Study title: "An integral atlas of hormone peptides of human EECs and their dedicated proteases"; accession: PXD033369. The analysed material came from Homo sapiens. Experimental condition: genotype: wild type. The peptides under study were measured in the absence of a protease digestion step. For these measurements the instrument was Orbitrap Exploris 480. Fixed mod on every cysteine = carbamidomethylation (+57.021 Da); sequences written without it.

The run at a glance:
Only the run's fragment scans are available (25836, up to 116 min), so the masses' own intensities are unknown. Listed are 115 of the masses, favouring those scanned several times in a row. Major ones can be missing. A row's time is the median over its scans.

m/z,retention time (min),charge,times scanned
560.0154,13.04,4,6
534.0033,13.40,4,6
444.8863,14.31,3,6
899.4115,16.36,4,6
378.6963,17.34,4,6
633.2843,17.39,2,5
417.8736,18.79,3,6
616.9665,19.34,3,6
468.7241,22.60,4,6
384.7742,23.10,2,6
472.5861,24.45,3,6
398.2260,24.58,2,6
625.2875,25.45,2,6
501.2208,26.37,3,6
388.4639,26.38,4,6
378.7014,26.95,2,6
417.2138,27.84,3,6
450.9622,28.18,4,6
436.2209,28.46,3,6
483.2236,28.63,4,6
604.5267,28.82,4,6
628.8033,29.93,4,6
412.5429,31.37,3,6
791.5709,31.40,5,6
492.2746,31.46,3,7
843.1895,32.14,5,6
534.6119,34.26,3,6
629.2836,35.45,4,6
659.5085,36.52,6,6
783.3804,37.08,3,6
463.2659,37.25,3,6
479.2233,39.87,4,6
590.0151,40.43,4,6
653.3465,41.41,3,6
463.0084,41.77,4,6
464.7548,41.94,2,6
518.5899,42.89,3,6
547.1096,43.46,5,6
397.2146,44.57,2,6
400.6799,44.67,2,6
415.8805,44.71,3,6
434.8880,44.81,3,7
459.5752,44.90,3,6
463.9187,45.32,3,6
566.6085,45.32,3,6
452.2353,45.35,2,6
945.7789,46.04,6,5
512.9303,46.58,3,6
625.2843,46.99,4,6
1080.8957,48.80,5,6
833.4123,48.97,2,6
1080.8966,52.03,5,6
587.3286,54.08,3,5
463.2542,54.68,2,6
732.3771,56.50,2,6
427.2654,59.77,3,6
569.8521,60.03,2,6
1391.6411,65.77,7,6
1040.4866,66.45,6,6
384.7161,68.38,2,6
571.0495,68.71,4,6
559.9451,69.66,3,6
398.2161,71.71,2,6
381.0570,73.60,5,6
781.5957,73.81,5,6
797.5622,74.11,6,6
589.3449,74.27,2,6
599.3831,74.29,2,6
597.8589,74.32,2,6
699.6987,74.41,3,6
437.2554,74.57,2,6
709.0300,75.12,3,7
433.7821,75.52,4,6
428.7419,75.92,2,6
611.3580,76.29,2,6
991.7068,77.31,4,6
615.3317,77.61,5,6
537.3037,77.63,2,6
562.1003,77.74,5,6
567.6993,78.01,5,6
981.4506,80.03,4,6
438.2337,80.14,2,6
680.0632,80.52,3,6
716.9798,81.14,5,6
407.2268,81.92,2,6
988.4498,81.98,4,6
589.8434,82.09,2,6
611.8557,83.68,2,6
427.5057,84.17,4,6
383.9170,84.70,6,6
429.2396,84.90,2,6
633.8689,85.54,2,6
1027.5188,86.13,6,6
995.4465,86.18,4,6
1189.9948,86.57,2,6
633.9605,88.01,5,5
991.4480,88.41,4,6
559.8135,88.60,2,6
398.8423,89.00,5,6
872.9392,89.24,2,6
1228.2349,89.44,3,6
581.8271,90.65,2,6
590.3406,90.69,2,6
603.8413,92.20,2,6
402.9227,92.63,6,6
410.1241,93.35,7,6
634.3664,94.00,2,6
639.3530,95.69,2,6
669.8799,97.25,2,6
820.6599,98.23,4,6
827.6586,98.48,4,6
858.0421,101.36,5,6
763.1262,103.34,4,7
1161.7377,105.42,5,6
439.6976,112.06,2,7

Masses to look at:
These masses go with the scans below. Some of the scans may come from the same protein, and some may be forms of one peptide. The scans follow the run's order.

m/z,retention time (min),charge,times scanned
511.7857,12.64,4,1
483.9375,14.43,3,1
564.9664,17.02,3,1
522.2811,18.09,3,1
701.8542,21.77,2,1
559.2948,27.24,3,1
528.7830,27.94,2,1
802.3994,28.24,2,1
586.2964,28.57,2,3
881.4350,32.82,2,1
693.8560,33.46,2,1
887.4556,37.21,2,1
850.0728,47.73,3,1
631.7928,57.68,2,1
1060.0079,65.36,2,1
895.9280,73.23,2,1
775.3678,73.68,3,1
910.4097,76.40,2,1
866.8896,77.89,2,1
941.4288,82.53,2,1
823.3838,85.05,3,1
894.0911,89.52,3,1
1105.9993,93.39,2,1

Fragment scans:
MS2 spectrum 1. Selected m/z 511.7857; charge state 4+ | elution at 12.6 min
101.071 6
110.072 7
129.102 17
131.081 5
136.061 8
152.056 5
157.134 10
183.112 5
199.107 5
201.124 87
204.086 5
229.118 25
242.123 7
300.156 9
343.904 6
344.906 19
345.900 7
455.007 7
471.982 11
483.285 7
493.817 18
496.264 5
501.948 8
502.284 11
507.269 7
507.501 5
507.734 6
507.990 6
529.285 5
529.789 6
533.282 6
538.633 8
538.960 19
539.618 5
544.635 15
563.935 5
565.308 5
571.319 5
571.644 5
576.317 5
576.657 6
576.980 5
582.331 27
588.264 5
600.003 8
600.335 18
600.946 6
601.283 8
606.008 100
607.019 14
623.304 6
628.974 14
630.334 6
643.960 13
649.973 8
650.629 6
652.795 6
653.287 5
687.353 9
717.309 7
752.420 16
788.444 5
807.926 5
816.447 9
Possible identities:
1) DLALQGAKERAHQQKKHS-(amid) (90%)
Source protein: Chromogranin-A (CHGA, P10645)
Fragment ions: immonium Q at 101.071, immonium H at 110.072, a2 at 201.124, b2 at 229.118, y2 at 242.123, b3 at 300.156, y13(3+) at 501.948, y13(3+) iso1 at 502.284, y14(3+) at 544.635, y15(3+) at 582.331, y16(3+) at 606.008, y13(2+) at 752.420, y14-NH3(2+) at 807.926, y14(2+) at 816.447

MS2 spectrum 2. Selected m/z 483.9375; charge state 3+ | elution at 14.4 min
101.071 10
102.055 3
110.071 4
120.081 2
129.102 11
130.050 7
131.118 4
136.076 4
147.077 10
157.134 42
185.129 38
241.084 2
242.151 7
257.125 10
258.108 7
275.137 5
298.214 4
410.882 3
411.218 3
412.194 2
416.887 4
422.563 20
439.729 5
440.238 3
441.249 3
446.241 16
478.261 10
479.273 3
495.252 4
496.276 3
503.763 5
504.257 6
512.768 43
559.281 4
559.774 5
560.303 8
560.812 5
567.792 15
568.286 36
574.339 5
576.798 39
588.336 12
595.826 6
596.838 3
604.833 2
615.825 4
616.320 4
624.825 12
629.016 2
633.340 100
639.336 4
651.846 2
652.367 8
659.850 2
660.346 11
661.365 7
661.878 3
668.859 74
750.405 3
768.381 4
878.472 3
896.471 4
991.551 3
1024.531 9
Possible identities:
1) LALQGAKERAHQQ (99%)
Source protein: Chromogranin-A (CHGA, P10645)
Fragment ions: immonium Q at 101.071, immonium E at 102.055, immonium H at 110.071, y1-NH3 at 130.050, y1 at 147.077, a2 at 157.134, b2 at 185.129, LQ internal at 242.151, y2-H2O at 257.125, y2-NH3 at 258.108, y2 at 275.137, b3 at 298.214, y3 at 412.194, y11(3+) at 422.563, y7-H2O(2+) at 439.729, y12(3+) at 446.241, parent-NH3(3+) at 478.261, y9-H2O(2+) at 503.763, y9-NH3(2+) at 504.257, y9(2+) at 512.768, y10-H2O(2+) at 567.792, y10-NH3(2+) at 568.286, y10(2+) at 576.798, b11(2+) at 588.336, y11-NH3(2+) at 624.825, y11(2+) at 633.340, y5 at 639.336, b12(2+) at 652.367, y12-H2O(2+) at 659.850, y12-NH3(2+) at 660.346, y12(2+) at 668.859, y6 at 768.381, y7 at 896.471, y9 at 1024.531

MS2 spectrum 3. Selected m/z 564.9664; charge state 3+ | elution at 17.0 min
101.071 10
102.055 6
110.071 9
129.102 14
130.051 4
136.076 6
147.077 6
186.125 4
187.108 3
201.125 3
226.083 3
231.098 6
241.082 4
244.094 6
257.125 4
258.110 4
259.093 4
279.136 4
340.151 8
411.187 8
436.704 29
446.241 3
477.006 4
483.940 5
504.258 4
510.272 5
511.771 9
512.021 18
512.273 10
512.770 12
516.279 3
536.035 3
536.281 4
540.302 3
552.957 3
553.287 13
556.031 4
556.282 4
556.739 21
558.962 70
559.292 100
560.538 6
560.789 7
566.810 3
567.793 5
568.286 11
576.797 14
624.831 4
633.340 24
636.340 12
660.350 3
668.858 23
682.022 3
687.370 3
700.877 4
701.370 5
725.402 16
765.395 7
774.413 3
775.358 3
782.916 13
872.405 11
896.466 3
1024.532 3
Against scan 2, the neutral mass is about 243.09 Da heavier. Recurring here: that scan's y1, y7, y9, y9(2+), y10(2+), y11(2+), y12(2+) and y12(3+).
Possible identities:
1) QDLALQGAKERAHQQ (99%)
Source protein: Chromogranin-A (CHGA, P10645)
Fragment ions: a1 at 101.071, immonium E at 102.055, immonium H at 110.071, y1-NH3 at 130.051, y1 at 147.077, b2-H2O at 226.083, b2 at 244.094, y2-H2O at 257.125, y2-NH3 at 258.110, b3-NH3 at 340.151, b4-NH3 at 411.187, y12(3+) at 446.241, y13(3+) at 483.940, y9-NH3(2+) at 504.258, y9(2+) at 512.770, parent-H2O(3+) at 558.962, parent-NH3(3+) at 559.292, y10-H2O(2+) at 567.793, y10-NH3(2+) at 568.286, y10(2+) at 576.797, y11-NH3(2+) at 624.831, y11(2+) at 633.340, y12-NH3(2+) at 660.350, y12(2+) at 668.858, b13-H2O(2+) at 700.877, b13-NH3(2+) at 701.370, y13(2+) at 725.402, b14-NH3(2+) at 765.395, y14(2+) at 782.916, y7 at 896.466, y9 at 1024.532

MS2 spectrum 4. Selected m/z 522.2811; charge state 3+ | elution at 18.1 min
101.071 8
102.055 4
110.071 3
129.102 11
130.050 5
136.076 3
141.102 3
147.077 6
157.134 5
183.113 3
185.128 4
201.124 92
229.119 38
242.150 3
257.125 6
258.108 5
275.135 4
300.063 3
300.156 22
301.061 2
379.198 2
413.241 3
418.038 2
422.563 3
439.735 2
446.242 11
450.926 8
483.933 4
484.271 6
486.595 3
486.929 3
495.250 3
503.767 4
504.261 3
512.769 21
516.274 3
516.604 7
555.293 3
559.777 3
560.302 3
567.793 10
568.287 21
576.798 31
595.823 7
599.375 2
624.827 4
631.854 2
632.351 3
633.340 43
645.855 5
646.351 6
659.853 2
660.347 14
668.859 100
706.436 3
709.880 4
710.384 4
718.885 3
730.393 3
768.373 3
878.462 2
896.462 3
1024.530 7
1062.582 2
Relative to scan 2, the neutral mass is about 115.03 Da heavier. Shared peaks include that scan's y6, y9, y9(2+), y10(2+), y11(2+), y11(3+), y12(2+) and y12(3+). Shifted by that mass, divided by the ion's charge: that scan's b2 to 300.156 (b3 here), b3 to 413.241 (b4 here), b11(2+) to 645.855 (b12(2+) here), b12(2+) to 709.880 (b13(2+) here).
Possible identities:
1) DLALQGAKERAHQQ (99%)
Source protein: Chromogranin-A (CHGA, P10645)
Fragment ions: immonium Q at 101.071, immonium E at 102.055, immonium H at 110.071, y1-NH3 at 130.050, y1 at 147.077, LA-CO internal at 157.134, LA internal at 185.128, a2 at 201.124, b2 at 229.119, LQ internal at 242.150, y2-H2O at 257.125, y2-NH3 at 258.108, y2 at 275.135, b3 at 300.156, b4 at 413.241, y11(3+) at 422.563, y7-H2O(2+) at 439.735, y12(3+) at 446.242, y13(3+) at 483.933, y13(3+) iso1 at 484.271, y9-H2O(2+) at 503.767, y9(2+) at 512.769, parent-H2O(3+) at 516.274, parent-NH3(3+) at 516.604, y10-H2O(2+) at 567.793, y10-NH3(2+) at 568.287, y10(2+) at 576.798, y11-NH3(2+) at 624.827, y11(2+) at 633.340, b12(2+) at 645.855, b12(2+) iso1 at 646.351, y12-H2O(2+) at 659.853, y12-NH3(2+) at 660.347, y12(2+) at 668.859, b13(2+) at 709.880, b13(2+) iso1 at 710.384, y6 at 768.373, y7-H2O at 878.462, y9 at 1024.530

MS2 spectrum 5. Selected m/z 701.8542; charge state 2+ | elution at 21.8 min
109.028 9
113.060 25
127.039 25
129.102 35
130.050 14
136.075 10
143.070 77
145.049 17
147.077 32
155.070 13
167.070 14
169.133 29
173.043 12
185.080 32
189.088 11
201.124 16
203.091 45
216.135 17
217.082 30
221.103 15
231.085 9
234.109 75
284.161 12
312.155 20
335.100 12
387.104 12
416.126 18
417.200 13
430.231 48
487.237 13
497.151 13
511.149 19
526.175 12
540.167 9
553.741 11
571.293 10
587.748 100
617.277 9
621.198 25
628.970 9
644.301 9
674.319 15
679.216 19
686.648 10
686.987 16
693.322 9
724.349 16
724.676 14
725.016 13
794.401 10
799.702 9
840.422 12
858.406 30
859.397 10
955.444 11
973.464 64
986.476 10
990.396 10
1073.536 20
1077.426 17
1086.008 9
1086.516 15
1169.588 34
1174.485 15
Possible identities:
1) DTLSKPSPM(ox)PVSQ (99%)
Source protein: Chromogranin-A (CHGA, P10645)
Fragment ions: y1-NH3 at 130.050, y1 at 147.077, a2 at 189.088, b2 at 217.082, y2 at 234.109, PVS internal at 284.161, b3-H2O at 312.155, b4 at 417.200, y4 at 430.231, b9(2+) at 487.237, y6 at 674.319, y8-CH4SO at 794.401, y8 at 858.406, b9 at 973.464, y10 at 1073.536, b11 at 1169.588

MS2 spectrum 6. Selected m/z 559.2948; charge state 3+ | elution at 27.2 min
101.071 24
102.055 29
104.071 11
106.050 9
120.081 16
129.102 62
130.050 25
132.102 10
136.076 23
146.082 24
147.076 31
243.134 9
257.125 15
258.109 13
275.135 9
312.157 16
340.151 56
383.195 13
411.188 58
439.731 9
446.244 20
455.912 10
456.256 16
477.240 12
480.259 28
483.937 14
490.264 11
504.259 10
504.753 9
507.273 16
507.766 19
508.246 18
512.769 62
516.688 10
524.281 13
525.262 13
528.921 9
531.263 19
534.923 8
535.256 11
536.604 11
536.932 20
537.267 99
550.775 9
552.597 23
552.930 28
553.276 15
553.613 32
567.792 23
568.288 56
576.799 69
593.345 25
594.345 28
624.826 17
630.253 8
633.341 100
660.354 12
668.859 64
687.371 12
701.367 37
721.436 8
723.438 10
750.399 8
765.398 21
Against scan 3, the neutral mass is about 17.01 Da lighter. Shared peaks include that scan's y1, y9(2+), y10(2+), y11(2+), y12(2+), y12(3+) and y13(3+).
Possible identities:
1) (pyro)-QDLALQGAKERAHQQ (90%)
Source protein: Chromogranin-A (CHGA, P10645)
Fragment ions: immonium Q at 101.071, immonium E at 102.055, y1-NH3 at 130.050, y1 at 147.076, y2-H2O at 257.125, y2-NH3 at 258.109, y2 at 275.135, a3 at 312.157, b3 at 340.151, a4 at 383.195, b4 at 411.188, y7-H2O(2+) at 439.731, y12(3+) at 446.244, y13(3+) at 483.937, y9-NH3(2+) at 504.259, y9(2+) at 512.769, parent-NH3(3+) at 553.613, y10-H2O(2+) at 567.792, y10-NH3(2+) at 568.288, y10(2+) at 576.799, y11-NH3(2+) at 624.826, y11(2+) at 633.341, y12(2+) at 668.859, b13(2+) at 701.367, b14(2+) at 765.398

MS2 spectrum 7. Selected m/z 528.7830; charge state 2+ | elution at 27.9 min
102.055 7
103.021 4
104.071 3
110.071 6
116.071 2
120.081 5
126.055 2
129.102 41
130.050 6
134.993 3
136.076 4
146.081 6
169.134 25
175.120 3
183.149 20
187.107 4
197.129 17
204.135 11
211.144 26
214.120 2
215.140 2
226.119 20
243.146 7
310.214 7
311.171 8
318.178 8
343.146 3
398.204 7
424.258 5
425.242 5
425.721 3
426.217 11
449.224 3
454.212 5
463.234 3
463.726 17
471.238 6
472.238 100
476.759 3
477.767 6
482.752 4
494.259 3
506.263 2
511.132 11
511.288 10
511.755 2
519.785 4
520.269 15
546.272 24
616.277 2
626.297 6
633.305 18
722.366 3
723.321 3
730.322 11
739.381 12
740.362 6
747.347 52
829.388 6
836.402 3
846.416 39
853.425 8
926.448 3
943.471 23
Possible identities:
1) LPVNSPMNKG (99%)
Source protein: Chromogranin-A (CHGA, P10645)
Fragment ions: PV-CO internal at 169.134, a2 at 183.149, y2-NH3 at 187.107, PV internal at 197.129, y2 at 204.135, b2 at 211.144, VN internal at 214.120, NK internal at 243.146, b3 at 310.214, PVN internal at 311.171, y3 at 318.178, PMN internal at 343.146, PVNS internal at 398.204, b4 at 424.258, y9-H2O(2+) at 463.234, y9-NH3(2+) at 463.726, PMNK internal at 471.238, y9(2+) at 472.238, b9-NH3(2+) at 482.752, b5-NH3 at 494.259, b5 at 511.288, parent-NH3(2+) at 520.269, y5 at 546.272, y6-NH3 at 616.277, PVNSPM internal at 626.297, y6 at 633.305, y7-NH3 at 730.322, b7 at 739.381, y7 at 747.347, y8-NH3 at 829.388, b8-NH3 at 836.402, y8 at 846.416, b8 at 853.425, y9-NH3 at 926.448, y9 at 943.471

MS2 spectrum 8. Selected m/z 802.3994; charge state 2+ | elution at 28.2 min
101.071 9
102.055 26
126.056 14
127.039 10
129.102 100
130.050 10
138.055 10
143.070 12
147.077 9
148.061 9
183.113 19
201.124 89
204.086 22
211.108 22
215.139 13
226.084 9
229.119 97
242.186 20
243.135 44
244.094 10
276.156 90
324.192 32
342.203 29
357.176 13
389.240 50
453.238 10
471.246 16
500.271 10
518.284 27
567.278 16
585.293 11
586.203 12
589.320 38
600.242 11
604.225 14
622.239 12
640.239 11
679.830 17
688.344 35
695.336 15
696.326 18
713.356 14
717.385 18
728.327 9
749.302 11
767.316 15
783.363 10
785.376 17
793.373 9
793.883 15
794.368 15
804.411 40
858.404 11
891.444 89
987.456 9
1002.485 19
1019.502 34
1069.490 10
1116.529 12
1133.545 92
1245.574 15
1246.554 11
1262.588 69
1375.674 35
Possible identities:
1) EVLENQSSQAELKE (99%)
Source protein: Chromogranin-A (CHGA, P10645)
Fragment ions: immonium Q at 101.071, a1 at 102.055, y1-H2O at 130.050, y1 at 148.061, a2 at 201.124, b2-H2O at 211.108, LE-CO internal at 215.139, EN-H2O internal at 226.084, b2 at 229.119, LK internal at 242.186, LE internal at 243.135, EN internal at 244.094, y2 at 276.156, b3-H2O at 324.192, b3 at 342.203, LEN internal at 357.176, y3 at 389.240, b4-H2O at 453.238, b4 at 471.246, y4-H2O at 500.271, y4 at 518.284, y10(2+) at 567.278, b5 at 585.293, y5 at 589.320, y12-NH3(2+) at 679.830, y12(2+) at 688.344, b6-H2O at 695.336, b6-NH3 at 696.326, y6 at 717.385, parent-NH3(2+) at 793.883, y7 at 804.411, y8 at 891.444, y9-NH3 at 1002.485, y9 at 1019.502, b10-NH3 at 1069.490, y10-NH3 at 1116.529, y10 at 1133.545, y11 at 1262.588, y12 at 1375.674

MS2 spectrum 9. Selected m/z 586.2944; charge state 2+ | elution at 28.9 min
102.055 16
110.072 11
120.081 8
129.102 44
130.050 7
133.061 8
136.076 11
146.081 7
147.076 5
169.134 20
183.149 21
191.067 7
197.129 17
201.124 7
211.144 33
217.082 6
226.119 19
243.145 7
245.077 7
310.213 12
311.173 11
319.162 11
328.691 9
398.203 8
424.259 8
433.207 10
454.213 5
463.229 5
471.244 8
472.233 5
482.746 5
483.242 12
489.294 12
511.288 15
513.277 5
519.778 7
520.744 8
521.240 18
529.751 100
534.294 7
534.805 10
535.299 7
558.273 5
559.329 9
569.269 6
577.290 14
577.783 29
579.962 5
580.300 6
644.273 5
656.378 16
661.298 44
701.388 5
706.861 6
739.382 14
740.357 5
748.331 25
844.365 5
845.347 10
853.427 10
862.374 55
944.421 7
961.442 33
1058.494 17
Compared with scan 7, this peptide measures about 115.02 Da heavier. The peaks in common include scan 7's b2, b3, b4, b5, b7 and b8. Shifted by that mass: that scan's y2 to 319.162 (y3 here), y3 to 433.207 (y4 here), y5 to 661.298 (y6 here), y6 to 748.331 (y7 here), y7 to 862.374 (y8 here).
Possible identities:
1) LPVNSPMNKGD (99%)
Source protein: Chromogranin-A (CHGA, P10645)
Fragment ions: PV-CO internal at 169.134, a2 at 183.149, y2 at 191.067, PV internal at 197.129, b2 at 211.144, NK internal at 243.145, b3 at 310.213, PVN internal at 311.173, y3 at 319.162, PVNS internal at 398.203, b4 at 424.259, y4 at 433.207, b9-NH3(2+) at 482.746, b5 at 511.288, b10(2+) at 519.778, y10-H2O(2+) at 520.744, y10-NH3(2+) at 521.240, y10(2+) at 529.751, parent-H2O(2+) at 577.290, parent-NH3(2+) at 577.783, y6-NH3 at 644.273, y6 at 661.298, b7 at 739.382, y7 at 748.331, y8-H2O at 844.365, y8-NH3 at 845.347, b8 at 853.427, y8 at 862.374, y9-NH3 at 944.421, y9 at 961.442, y10 at 1058.494

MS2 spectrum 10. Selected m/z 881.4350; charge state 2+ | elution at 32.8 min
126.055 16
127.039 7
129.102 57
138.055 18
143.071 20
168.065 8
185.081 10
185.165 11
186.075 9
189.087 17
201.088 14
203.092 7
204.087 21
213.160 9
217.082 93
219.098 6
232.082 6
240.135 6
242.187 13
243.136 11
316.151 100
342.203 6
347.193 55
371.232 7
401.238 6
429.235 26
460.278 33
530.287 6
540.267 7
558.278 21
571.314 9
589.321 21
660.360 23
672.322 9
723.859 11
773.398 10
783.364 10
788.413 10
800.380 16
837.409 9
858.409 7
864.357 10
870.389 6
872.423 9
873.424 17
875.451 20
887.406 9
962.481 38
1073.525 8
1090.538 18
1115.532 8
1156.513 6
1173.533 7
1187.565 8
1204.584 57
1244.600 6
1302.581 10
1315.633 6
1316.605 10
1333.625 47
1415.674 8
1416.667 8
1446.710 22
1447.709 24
Possible identities:
1) SEVLENQSSQAELKEA (99%)
Source protein: Chromogranin-A (CHGA, P10645)
Fragment ions: VL-CO internal at 185.165, a2 at 189.087, y2-H2O at 201.088, VL internal at 213.160, b2 at 217.082, y2 at 219.098, LK internal at 242.187, LE internal at 243.136, b3 at 316.151, EVL internal at 342.203, y3 at 347.193, ELK internal at 371.232, a4 at 401.238, b4 at 429.235, y4 at 460.278, a5 at 530.287, b5-H2O at 540.267, b5 at 558.278, y5-H2O at 571.314, y5 at 589.321, y6 at 660.360, b6 at 672.322, y13(2+) at 723.859, y14(2+) at 773.398, y7 at 788.413, b7 at 800.380, b8-NH3 at 870.389, parent-H2O(2+) at 872.423, y8 at 875.451, b8 at 887.406, y9 at 962.481, y10 at 1090.538, b11-NH3 at 1156.513, b11 at 1173.533, y11-NH3 at 1187.565, y11 at 1204.584, b12 at 1302.581, y12-NH3 at 1316.605, y12 at 1333.625, b13 at 1415.674, b13 iso1 at 1416.667, y13 at 1446.710, y13 iso1 at 1447.709

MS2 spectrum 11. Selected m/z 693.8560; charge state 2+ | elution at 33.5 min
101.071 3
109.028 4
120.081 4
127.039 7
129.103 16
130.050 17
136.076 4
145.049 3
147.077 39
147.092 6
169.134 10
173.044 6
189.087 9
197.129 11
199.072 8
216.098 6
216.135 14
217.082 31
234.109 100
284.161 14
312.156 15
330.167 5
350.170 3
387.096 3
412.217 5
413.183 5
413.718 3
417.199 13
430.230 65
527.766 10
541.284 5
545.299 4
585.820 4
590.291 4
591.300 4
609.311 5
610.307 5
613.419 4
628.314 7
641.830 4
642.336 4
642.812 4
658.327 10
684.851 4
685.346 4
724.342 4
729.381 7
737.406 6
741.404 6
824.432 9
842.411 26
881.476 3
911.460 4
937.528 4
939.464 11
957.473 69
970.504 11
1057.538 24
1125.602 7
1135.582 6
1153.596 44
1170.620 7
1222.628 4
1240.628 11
Relative to scan 5, this peptide measures about 16.00 Da lighter. Shared peaks include that scan's b2, b4, y1, y2 and y4. Shifted by that mass: scan 5's b9 to 957.473, b11 to 1153.596, y6 to 658.327, y8 to 842.411, y10 to 1057.538.
Possible identities:
1) DTLSKPSPMPVSQ (99%)
Source protein: Chromogranin-A (CHGA, P10645)
Fragment ions: immonium Q at 101.071, y1-NH3 at 130.050, y1 at 147.077, PV-CO internal at 169.134, a2 at 189.087, PV internal at 197.129, b2-H2O at 199.072, y2-H2O at 216.098, SK internal at 216.135, b2 at 217.082, y2 at 234.109, PVS internal at 284.161, b3-H2O at 312.156, b3 at 330.167, y4-H2O at 412.217, PSPM internal at 413.183, b8(2+) at 413.718, b4 at 417.199, y4 at 430.230, b10(2+) at 527.766, b5 at 545.299, y11(2+) at 585.820, PSPMPV internal at 609.311, y6 at 658.327, parent-H2O(2+) at 684.851, parent-H2O(2+) iso1 at 685.346, b7 at 729.381, y8 at 842.411, b9-H2O at 939.464, b9 at 957.473, y9 at 970.504, y10 at 1057.538, a11 at 1125.602, b11-H2O at 1135.582, b11 at 1153.596, y11 at 1170.620, b12-H2O at 1222.628, b12 at 1240.628

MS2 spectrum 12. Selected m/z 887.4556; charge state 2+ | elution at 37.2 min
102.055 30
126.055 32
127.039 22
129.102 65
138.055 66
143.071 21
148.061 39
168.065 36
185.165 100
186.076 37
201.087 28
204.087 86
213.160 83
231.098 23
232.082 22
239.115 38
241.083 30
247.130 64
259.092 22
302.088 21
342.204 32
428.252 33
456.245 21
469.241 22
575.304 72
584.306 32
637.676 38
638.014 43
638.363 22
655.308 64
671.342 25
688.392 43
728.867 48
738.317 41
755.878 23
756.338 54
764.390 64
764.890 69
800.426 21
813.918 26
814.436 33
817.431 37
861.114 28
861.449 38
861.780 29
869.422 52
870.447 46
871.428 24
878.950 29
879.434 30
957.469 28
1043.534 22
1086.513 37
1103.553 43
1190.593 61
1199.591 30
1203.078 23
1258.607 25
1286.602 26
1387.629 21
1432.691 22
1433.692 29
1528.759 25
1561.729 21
Possible identities:
1) VLENQSSQAELKEAVE (99%)
Source protein: Chromogranin-A (CHGA, P10645)
Fragment ions: immonium E at 102.055, y1 at 148.061, a2 at 185.165, AE internal at 201.087, b2 at 213.160, y2 at 247.130, b3 at 342.204, a4 at 428.252, b4 at 456.245, y5 at 575.304, b5 at 584.306, b6 at 671.342, y6 at 688.392, b13(2+) at 728.867, b14-NH3(2+) at 755.878, b14(2+) at 764.390, b14(2+) iso1 at 764.890, b15(2+) at 813.918, y7 at 817.431, y8-H2O at 870.447, y8-NH3 at 871.428, parent-NH3(2+) at 878.950, b9 at 957.469, b10 at 1086.513, y10 at 1103.553, y11 at 1190.593, b11 at 1199.591, y13 at 1432.691, y13 iso1 at 1433.692, y14 at 1561.729

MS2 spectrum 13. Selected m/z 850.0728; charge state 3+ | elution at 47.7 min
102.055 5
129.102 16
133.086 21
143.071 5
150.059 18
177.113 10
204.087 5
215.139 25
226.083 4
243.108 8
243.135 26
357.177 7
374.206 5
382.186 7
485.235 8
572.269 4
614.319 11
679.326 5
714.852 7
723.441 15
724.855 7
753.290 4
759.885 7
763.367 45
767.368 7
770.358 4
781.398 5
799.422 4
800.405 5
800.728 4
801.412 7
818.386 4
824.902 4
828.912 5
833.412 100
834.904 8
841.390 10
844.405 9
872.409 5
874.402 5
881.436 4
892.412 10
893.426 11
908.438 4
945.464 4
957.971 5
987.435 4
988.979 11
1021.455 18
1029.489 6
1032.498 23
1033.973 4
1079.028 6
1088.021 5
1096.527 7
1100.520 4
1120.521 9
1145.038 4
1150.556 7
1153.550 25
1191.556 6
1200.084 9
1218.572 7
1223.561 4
Possible identities:
1) LENQSSQAELKEAVEEPSSKDVM (99%)
Source protein: Chromogranin-A (CHGA, P10645)
Fragment ions: immonium E at 102.055, y1 at 150.059, a2 at 215.139, NQ internal at 243.108, b2 at 243.135, b3 at 357.177, y7(2+) at 382.186, b4 at 485.235, b5 at 572.269, PSSKDV internal at 614.319, b12(2+) at 679.326, b13(2+) at 714.852, y13(2+) at 724.855, y7 at 763.367, y14(2+) at 781.398, b15(2+) at 828.912, parent-NH3(3+) at 844.405, y8-H2O at 874.402, y16(2+) at 881.436, y8 at 892.412, b16(2+) at 893.426, y17(2+) at 945.464, b9 at 987.435, y18(2+) at 988.979, y9 at 1021.455, y19(2+) at 1032.498, y20-NH3(2+) at 1088.021, y20(2+) at 1096.527, b10 at 1100.520, y10 at 1120.521, y21-NH3(2+) at 1145.038, b21(2+) at 1150.556, y21(2+) at 1153.550, y11 at 1191.556, b22(2+) at 1200.084

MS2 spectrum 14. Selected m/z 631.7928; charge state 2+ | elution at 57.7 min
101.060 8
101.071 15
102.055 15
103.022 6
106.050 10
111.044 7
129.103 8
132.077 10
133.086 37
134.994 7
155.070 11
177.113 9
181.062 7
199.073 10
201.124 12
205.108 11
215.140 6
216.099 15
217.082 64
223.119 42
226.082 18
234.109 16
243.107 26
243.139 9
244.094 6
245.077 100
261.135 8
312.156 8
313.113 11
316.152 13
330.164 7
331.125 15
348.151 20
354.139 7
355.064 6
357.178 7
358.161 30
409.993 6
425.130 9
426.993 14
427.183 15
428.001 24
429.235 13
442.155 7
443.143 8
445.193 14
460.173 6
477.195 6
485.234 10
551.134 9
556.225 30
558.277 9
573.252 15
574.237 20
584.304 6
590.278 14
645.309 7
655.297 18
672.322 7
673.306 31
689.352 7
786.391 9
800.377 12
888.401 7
Possible identities:
1) DELSEVLENQS (99%)
Source protein: Chromogranin-A (CHGA, P10645)
Fragment ions: immonium Q at 101.071, immonium E at 102.055, y1 at 106.050, LS internal at 201.124, y2-H2O at 216.099, a2 at 217.082, EN-H2O internal at 226.082, y2 at 234.109, NQ internal at 243.107, EN internal at 244.094, b2 at 245.077, SEV internal at 316.152, a3 at 330.164, y3-NH3 at 331.125, y3 at 348.151, LEN internal at 357.178, b3 at 358.161, b4-H2O at 427.183, LSEV internal at 429.235, b4 at 445.193, y4-NH3 at 460.173, y4 at 477.195, LENQ internal at 485.234, b5-H2O at 556.225, y5-NH3 at 573.252, b5 at 574.237, y5 at 590.278, a6 at 645.309, b6-H2O at 655.297, y6-NH3 at 672.322, b6 at 673.306, y6 at 689.352, b7 at 786.391, y7-H2O at 800.377, y8-NH3 at 888.401

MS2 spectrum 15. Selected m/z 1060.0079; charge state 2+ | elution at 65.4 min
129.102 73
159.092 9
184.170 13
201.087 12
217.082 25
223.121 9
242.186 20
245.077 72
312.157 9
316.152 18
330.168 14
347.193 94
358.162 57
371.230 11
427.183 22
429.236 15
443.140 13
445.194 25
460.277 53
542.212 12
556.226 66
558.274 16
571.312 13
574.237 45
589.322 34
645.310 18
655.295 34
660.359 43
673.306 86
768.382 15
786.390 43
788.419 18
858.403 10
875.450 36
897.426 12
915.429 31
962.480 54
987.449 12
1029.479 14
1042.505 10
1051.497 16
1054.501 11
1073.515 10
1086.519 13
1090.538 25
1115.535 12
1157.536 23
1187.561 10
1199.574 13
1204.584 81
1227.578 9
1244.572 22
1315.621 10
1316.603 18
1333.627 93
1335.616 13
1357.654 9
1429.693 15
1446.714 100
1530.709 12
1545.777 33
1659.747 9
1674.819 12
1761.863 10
Compared with scan 10, the neutral mass is about 357.15 Da heavier. Recurring here: that scan's y6, y7, y8, y9, y10, y11, y12 and y13. Shifted by that mass: that scan's b2 to 574.237 (b5 here), b3 to 673.306 (b6 here), b4 to 786.390 (b7 here), b5 to 915.429 (b8 here), b6 to 1029.479 (b9 here).
Possible identities:
1) DELSEVLENQSSQAELKEA (99%)
Source protein: Chromogranin-A (CHGA, P10645)
Fragment ions: y2-H2O at 201.087, a2 at 217.082, LK internal at 242.186, b2 at 245.077, SEV internal at 316.152, a3 at 330.168, y3 at 347.193, b3 at 358.162, ELK internal at 371.230, b4-H2O at 427.183, LSEV internal at 429.236, b4 at 445.194, y4 at 460.277, b5-H2O at 556.226, y5-H2O at 571.312, b5 at 574.237, y5 at 589.322, a6 at 645.310, b6-H2O at 655.295, y6 at 660.359, b6 at 673.306, b7-H2O at 768.382, b7 at 786.390, y7 at 788.419, y8 at 875.450, b8-H2O at 897.426, b8 at 915.429, y9 at 962.480, b9 at 1029.479, parent-NH3(2+) at 1051.497, y10-NH3 at 1073.515, y10 at 1090.538, b10 at 1157.536, y11-NH3 at 1187.561, y11 at 1204.584, b11 at 1244.572, y12-H2O at 1315.621, y12-NH3 at 1316.603, y12 at 1333.627, y13-NH3 at 1429.693, y13 at 1446.714, b14 at 1530.709, y14 at 1545.777, b15 at 1659.747, y15 at 1674.819, y16 at 1761.863

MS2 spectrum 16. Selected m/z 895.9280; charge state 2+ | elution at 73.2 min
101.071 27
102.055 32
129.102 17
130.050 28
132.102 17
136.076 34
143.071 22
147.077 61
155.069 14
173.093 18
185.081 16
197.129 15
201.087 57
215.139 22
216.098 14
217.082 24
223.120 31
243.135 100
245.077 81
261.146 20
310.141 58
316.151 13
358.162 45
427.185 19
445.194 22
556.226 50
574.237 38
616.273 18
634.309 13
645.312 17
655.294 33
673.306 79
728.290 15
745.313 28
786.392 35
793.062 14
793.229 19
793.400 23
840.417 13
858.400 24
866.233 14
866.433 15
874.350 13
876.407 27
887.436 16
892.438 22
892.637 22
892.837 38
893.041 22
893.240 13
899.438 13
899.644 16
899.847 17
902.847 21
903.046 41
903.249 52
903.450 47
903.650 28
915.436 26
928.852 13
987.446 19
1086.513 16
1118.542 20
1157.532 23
Compared with scan 15, the neutral mass is about 328.16 Da lighter. Recurring here: that scan's b2, b3, b4, b5, b6, b7, b8 and b10. Moved by the same mass: scan 15's y9 to 634.309 (y6 here), y11 to 876.407 (y8 here), y13 to 1118.542 (y10 here).
Possible identities:
1) DELSEVLENQSSQAEL (90%)
Source protein: Chromogranin-A (CHGA, P10645)
Fragment ions: immonium Q at 101.071, immonium E at 102.055, y1 at 132.102, AE-CO internal at 173.093, AE internal at 201.087, QS internal at 216.098, a2 at 217.082, y2-H2O at 243.135, b2 at 245.077, y2 at 261.146, SEV internal at 316.151, b3 at 358.162, b4-H2O at 427.185, b4 at 445.194, b5-H2O at 556.226, b5 at 574.237, y6 at 634.309, a6 at 645.312, b6-H2O at 655.294, b6 at 673.306, b7 at 786.392, y8-H2O at 858.400, y8 at 876.407, a8 at 887.436, b8 at 915.436, y9-H2O at 987.446, y10 at 1118.542, b10 at 1157.532

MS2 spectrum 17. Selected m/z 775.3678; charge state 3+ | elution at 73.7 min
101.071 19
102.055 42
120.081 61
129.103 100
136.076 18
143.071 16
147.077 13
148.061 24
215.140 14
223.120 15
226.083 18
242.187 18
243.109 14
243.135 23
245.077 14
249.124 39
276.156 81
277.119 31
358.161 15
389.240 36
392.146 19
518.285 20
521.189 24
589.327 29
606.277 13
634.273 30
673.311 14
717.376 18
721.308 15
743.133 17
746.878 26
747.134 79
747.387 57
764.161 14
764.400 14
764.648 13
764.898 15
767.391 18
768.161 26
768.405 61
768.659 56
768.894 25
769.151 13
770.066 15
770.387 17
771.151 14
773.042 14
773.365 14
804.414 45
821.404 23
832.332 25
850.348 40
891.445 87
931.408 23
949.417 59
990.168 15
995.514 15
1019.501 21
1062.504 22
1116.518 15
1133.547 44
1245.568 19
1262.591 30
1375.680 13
Relative to scan 8, the neutral mass is about 720.30 Da heavier. The peaks in common include scan 8's y4, y6, y7, y8, y9, y10, y11 and y12. Moved by the same mass: scan 8's b2 to 949.417 (b8 here), b3 to 1062.504 (b9 here).
Possible identities:
1) FEDELSEVLENQSSQAELKE (99%)
Source protein: Chromogranin-A (CHGA, P10645)
Fragment ions: immonium Q at 101.071, immonium E at 102.055, immonium F at 120.081, y1 at 148.061, EL-CO internal at 215.140, LK internal at 242.187, NQ internal at 243.109, EL internal at 243.135, ED internal at 245.077, a2 at 249.124, y2 at 276.156, b2 at 277.119, DEL internal at 358.161, y3 at 389.240, b3 at 392.146, y4 at 518.285, b4 at 521.189, a5 at 606.277, b5 at 634.273, y6 at 717.376, b6 at 721.308, y7 at 804.414, b7-H2O at 832.332, b7 at 850.348, y8 at 891.445, b8-H2O at 931.408, b8 at 949.417, y9 at 1019.501, b9 at 1062.504, y10-NH3 at 1116.518, y10 at 1133.547, y11-NH3 at 1245.568, y11 at 1262.591, y12 at 1375.680

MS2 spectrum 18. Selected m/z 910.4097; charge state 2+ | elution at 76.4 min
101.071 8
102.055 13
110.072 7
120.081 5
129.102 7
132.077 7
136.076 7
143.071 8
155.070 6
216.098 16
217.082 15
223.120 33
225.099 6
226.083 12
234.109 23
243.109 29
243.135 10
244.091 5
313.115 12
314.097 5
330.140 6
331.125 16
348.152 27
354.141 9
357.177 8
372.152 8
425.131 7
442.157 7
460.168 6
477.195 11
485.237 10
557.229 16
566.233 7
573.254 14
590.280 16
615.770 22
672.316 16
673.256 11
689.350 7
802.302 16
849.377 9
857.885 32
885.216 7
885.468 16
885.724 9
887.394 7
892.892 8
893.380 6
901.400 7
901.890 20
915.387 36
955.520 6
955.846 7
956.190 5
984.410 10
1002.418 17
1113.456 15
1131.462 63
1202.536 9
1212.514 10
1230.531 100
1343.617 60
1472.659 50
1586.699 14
Relative to scan 14, this peptide measures about 557.23 Da heavier. Shared peaks include that scan's y2, y3, y4, y5 and y6. Moved by the same mass: that scan's b2 to 802.302 (b7 here), b3 to 915.387 (b8 here), b4 to 1002.418 (b9 here), b5 to 1131.462 (b10 here), b6 to 1230.531 (b11 here).
Possible identities:
1) HSGFEDELSEVLENQS (99%)
Source protein: Chromogranin-A (CHGA, P10645)
Fragment ions: immonium Q at 101.071, immonium E at 102.055, immonium H at 110.072, immonium F at 120.081, y2-H2O at 216.098, y2-NH3 at 217.082, b2 at 225.099, y2 at 234.109, NQ internal at 243.109, EL internal at 243.135, y3-H2O at 330.140, y3-NH3 at 331.125, y3 at 348.152, ENQ-H2O internal at 354.141, LEN internal at 357.177, ENQ internal at 372.152, y4-NH3 at 460.168, y4 at 477.195, LENQ internal at 485.237, b10-H2O(2+) at 557.229, b10(2+) at 566.233, y5-NH3 at 573.254, y5 at 590.280, b11(2+) at 615.770, b12(2+) at 672.316, b6 at 673.256, y6 at 689.350, b7 at 802.302, b15-NH3(2+) at 849.377, b15(2+) at 857.885, a8 at 887.394, parent-H2O(2+) at 901.400, parent-NH3(2+) at 901.890, b8 at 915.387, b9-H2O at 984.410, b9 at 1002.418, b10-H2O at 1113.456, b10 at 1131.462, a11 at 1202.536, b11-H2O at 1212.514, b11 at 1230.531, b12 at 1343.617, b13 at 1472.659, b14 at 1586.699

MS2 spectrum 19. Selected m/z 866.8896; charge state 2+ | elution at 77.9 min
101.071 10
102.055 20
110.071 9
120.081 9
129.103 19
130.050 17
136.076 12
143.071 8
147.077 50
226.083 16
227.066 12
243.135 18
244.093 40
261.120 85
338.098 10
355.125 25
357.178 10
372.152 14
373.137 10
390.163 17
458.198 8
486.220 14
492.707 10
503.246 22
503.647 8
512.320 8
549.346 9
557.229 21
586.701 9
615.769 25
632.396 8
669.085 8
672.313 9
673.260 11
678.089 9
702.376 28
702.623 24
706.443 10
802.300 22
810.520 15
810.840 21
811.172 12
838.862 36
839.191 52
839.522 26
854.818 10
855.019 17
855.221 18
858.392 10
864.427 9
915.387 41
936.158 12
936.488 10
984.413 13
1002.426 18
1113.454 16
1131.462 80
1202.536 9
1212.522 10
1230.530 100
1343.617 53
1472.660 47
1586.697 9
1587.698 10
Compared with scan 18, the neutral mass is about 87.04 Da lighter. Shared peaks include that scan's b9, b10, b11, b11(2+), b12, b12(2+), b13 and b14. Moved by the same mass: that scan's y3 to 261.120 (y2 here), y4 to 390.163 (y3 here), y5 to 503.246 (y4 here).
Possible identities:
1) HSGFEDELSEVLENQ (99%)
Source protein: Chromogranin-A (CHGA, P10645)
Fragment ions: immonium Q at 101.071, immonium E at 102.055, immonium H at 110.071, immonium F at 120.081, y1-NH3 at 130.050, y1 at 147.077, EL internal at 243.135, y2-NH3 at 244.093, y2 at 261.120, LEN internal at 357.178, y3-H2O at 372.152, y3-NH3 at 373.137, y3 at 390.163, b8(2+) at 458.198, y4-NH3 at 486.220, b9-H2O(2+) at 492.707, y4 at 503.246, b10-H2O(2+) at 557.229, b11(2+) at 615.769, b12(2+) at 672.313, b6 at 673.260, b7 at 802.300, b8 at 915.387, b9-H2O at 984.413, b9 at 1002.426, b10-H2O at 1113.454, b10 at 1131.462, a11 at 1202.536, b11-H2O at 1212.522, b11 at 1230.530, b12 at 1343.617, b13 at 1472.660, b14 at 1586.697, b14 iso1 at 1587.698

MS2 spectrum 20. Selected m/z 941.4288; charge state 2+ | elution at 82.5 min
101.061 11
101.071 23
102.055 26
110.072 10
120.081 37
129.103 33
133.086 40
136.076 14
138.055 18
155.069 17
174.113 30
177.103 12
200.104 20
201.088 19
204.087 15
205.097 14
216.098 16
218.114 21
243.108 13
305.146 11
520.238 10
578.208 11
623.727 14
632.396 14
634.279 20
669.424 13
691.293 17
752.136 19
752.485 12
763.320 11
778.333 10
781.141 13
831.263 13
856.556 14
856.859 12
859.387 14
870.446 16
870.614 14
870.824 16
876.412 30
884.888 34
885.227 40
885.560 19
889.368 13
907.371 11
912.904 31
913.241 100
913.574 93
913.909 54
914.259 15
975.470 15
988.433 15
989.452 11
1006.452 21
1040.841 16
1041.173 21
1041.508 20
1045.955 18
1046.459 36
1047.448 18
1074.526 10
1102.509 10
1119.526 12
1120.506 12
Possible identities:
1) GFEDELSEVLENQSSQA (99%)
Source protein: Chromogranin-A (CHGA, P10645)
Fragment ions: immonium Q at 101.071, immonium E at 102.055, immonium F at 120.081, a2 at 177.103, y2-H2O at 200.104, y2-NH3 at 201.088, b2 at 205.097, y2 at 218.114, y3 at 305.146, y5 at 520.238, b5 at 578.208, y6 at 634.279, b6 at 691.293, y7 at 763.320, b7 at 778.333, y8-NH3 at 859.387, y8 at 876.412, b8-H2O at 889.368, b8 at 907.371, y9 at 975.470, b9-H2O at 988.433, b9 at 1006.452, b10 at 1119.526

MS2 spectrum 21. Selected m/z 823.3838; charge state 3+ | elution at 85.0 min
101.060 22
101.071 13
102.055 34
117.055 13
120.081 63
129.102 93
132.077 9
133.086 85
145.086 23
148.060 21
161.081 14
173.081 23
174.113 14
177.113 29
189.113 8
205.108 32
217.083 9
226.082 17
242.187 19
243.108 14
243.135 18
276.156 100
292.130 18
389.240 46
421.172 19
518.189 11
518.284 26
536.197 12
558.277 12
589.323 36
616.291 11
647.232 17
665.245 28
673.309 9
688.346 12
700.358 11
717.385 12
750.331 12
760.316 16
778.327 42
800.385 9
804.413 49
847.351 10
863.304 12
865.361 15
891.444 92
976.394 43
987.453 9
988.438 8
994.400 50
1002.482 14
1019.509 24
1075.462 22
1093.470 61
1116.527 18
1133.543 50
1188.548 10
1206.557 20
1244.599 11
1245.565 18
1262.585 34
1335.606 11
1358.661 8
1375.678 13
Relative to scan 17, this peptide measures about 144.05 Da heavier. Shared peaks include scan 17's y4, y6, y7, y8, y9, y10, y11 and y12. Shifted by that mass: that scan's b2 to 421.172 (b4 here), b3 to 536.197 (b5 here), b4 to 665.245 (b6 here), b5 to 778.327 (b7 here), b6 to 865.361 (b8 here).
Possible identities:
1) SGFEDELSEVLENQSSQAELKE (99%)
Source protein: Chromogranin-A (CHGA, P10645)
Fragment ions: immonium Q at 101.071, immonium E at 102.055, immonium F at 120.081, y1 at 148.060, SE internal at 217.083, LK internal at 242.187, NQ internal at 243.108, EL internal at 243.135, y2 at 276.156, b3 at 292.130, y3 at 389.240, b4 at 421.172, b5-H2O at 518.189, y4 at 518.284, b5 at 536.197, y10-H2O(2+) at 558.277, y5 at 589.323, b6-H2O at 647.232, b6 at 665.245, y12(2+) at 688.346, y6-NH3 at 700.358, y6 at 717.385, a7 at 750.331, b7-H2O at 760.316, b7 at 778.327, y7 at 804.413, b8-H2O at 847.351, b8 at 865.361, y8 at 891.444, b9-H2O at 976.394, b9 at 994.400, y9-NH3 at 1002.482, y9 at 1019.509, b10-H2O at 1075.462, b10 at 1093.470, y10-NH3 at 1116.527, y10 at 1133.543, b11-H2O at 1188.548, b11 at 1206.557, y11-NH3 at 1245.565, y11 at 1262.585, b12 at 1335.606, y12-NH3 at 1358.661, y12 at 1375.678

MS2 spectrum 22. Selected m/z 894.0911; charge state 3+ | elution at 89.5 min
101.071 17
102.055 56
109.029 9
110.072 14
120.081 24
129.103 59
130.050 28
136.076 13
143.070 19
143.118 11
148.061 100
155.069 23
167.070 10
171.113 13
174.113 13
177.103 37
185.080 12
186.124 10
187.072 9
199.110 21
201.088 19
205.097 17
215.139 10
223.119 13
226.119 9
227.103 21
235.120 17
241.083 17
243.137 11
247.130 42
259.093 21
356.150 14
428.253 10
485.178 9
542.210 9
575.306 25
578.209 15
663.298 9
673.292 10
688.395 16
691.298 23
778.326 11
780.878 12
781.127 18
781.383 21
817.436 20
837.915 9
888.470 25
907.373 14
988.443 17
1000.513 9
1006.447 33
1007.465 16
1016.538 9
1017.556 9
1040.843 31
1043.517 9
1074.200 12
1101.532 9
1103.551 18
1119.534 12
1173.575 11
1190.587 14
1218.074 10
Compared with scan 20, this peptide measures about 798.41 Da heavier. Shared peaks include scan 20's b2, b5, b6, b7, b8, b9 and b10. Moved by the same mass: that scan's y2 to 1016.538 (y9 here), y3 to 1103.551 (y10 here).
Possible identities:
1) GFEDELSEVLENQSSQAELKEAVE (99%)
Source protein: Chromogranin-A (CHGA, P10645)
Fragment ions: immonium Q at 101.071, immonium E at 102.055, immonium F at 120.081, y1-H2O at 130.050, AV-CO internal at 143.118, y1 at 148.061, AV internal at 171.113, a2 at 177.103, AE internal at 201.088, b2 at 205.097, EL-CO internal at 215.139, EL internal at 243.137, y2 at 247.130, KEAV internal at 428.253, y5 at 575.306, b5 at 578.209, a6 at 663.298, b6-H2O at 673.292, y6 at 688.395, b6 at 691.298, b7 at 778.326, y14(2+) at 781.383, y7 at 817.436, y15(2+) at 837.915, y8 at 888.470, b8 at 907.373, b9-H2O at 988.443, b9 at 1006.447, y9 at 1016.538, y19-NH3(2+) at 1043.517, y10 at 1103.551, b10 at 1119.534, y11-NH3 at 1173.575, y11 at 1190.587

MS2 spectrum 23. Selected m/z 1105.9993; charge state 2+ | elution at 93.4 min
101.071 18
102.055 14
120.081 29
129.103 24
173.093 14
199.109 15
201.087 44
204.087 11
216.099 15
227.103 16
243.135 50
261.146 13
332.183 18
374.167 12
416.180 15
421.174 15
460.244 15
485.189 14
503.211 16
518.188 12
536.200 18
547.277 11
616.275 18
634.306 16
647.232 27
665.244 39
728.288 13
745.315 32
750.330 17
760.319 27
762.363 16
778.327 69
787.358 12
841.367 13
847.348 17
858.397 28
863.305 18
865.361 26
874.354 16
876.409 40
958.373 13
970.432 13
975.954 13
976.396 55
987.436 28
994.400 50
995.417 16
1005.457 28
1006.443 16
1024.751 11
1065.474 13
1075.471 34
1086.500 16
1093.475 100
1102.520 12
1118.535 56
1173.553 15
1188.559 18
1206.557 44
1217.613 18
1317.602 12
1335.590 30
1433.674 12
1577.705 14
Against scan 21, this peptide measures about 257.15 Da lighter. Shared peaks include that scan's b5, b6, b7, b8, b9, b10, b11 and b12. Shifted by that mass: that scan's y5 to 332.183 (y3 here), y6 to 460.244 (y4 here), y7 to 547.277 (y5 here), y8 to 634.306 (y6 here), y9 to 762.363 (y7 here).
Possible identities:
1) SGFEDELSEVLENQSSQAEL (99%)
Source protein: Chromogranin-A (CHGA, P10645)
Fragment ions: immonium Q at 101.071, immonium E at 102.055, immonium F at 120.081, AE-CO internal at 173.093, AE internal at 201.087, QS internal at 216.099, y2-H2O at 243.135, y2 at 261.146, y3 at 332.183, SSQA internal at 374.167, SQAE internal at 416.180, b4 at 421.174, y4 at 460.244, b5-H2O at 518.188, b5 at 536.200, y5 at 547.277, y6 at 634.306, b6-H2O at 647.232, b6 at 665.244, a7 at 750.330, b7-H2O at 760.319, y7 at 762.363, b7 at 778.327, b8-H2O at 847.348, y8-H2O at 858.397, b8 at 865.361, y8 at 876.409, b9-H2O at 976.396, y9-H2O at 987.436, b9 at 994.400, y9 at 1005.457, a10 at 1065.474, b10-H2O at 1075.471, b10 at 1093.475, y10 at 1118.535, b11-H2O at 1188.559, b11 at 1206.557, y11 at 1217.613, b12-H2O at 1317.602, b12 at 1335.590, y13 at 1433.674, b14 at 1577.705

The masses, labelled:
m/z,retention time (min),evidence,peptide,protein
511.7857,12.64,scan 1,DLALQGAKERAHQQKKHS-(amid),CHGA
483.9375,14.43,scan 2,LALQGAKERAHQQ,CHGA
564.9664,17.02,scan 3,QDLALQGAKERAHQQ,CHGA
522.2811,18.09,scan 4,DLALQGAKERAHQQ,CHGA
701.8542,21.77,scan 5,DTLSKPSPM(ox)PVSQ,CHGA
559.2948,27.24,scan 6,(pyro)-QDLALQGAKERAHQQ,CHGA
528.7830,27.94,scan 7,LPVNSPMNKG,CHGA
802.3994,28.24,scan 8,EVLENQSSQAELKE,CHGA
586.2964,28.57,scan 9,LPVNSPMNKGD,CHGA
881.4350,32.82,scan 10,SEVLENQSSQAELKEA,CHGA
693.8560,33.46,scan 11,DTLSKPSPMPVSQ,CHGA
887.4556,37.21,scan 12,VLENQSSQAELKEAVE,CHGA
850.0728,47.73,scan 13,LENQSSQAELKEAVEEPSSKDVM,CHGA
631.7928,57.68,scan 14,DELSEVLENQS,CHGA
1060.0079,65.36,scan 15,DELSEVLENQSSQAELKEA,CHGA
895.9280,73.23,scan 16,DELSEVLENQSSQAEL,CHGA
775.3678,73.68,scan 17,FEDELSEVLENQSSQAELKE,CHGA
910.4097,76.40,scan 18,HSGFEDELSEVLENQS,CHGA
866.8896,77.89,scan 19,HSGFEDELSEVLENQ,CHGA
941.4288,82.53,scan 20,GFEDELSEVLENQSSQA,CHGA
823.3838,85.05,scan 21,SGFEDELSEVLENQSSQAELKE,CHGA
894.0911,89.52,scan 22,GFEDELSEVLENQSSQAELKEAVE,CHGA
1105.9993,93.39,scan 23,SGFEDELSEVLENQSSQAEL,CHGA

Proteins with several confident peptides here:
- Scans 1, 2, 3, 4, 5, 6, 7, 8, 9, 10, 11, 12, 13, 14, 15, 16, 17, 18, 19, 20, 21, 22 and 23: 21 peptides of Chromogranin-A (CHGA, P10645). These scans cover residues 19-29, 42-54 and 80-130 of its 457 residues.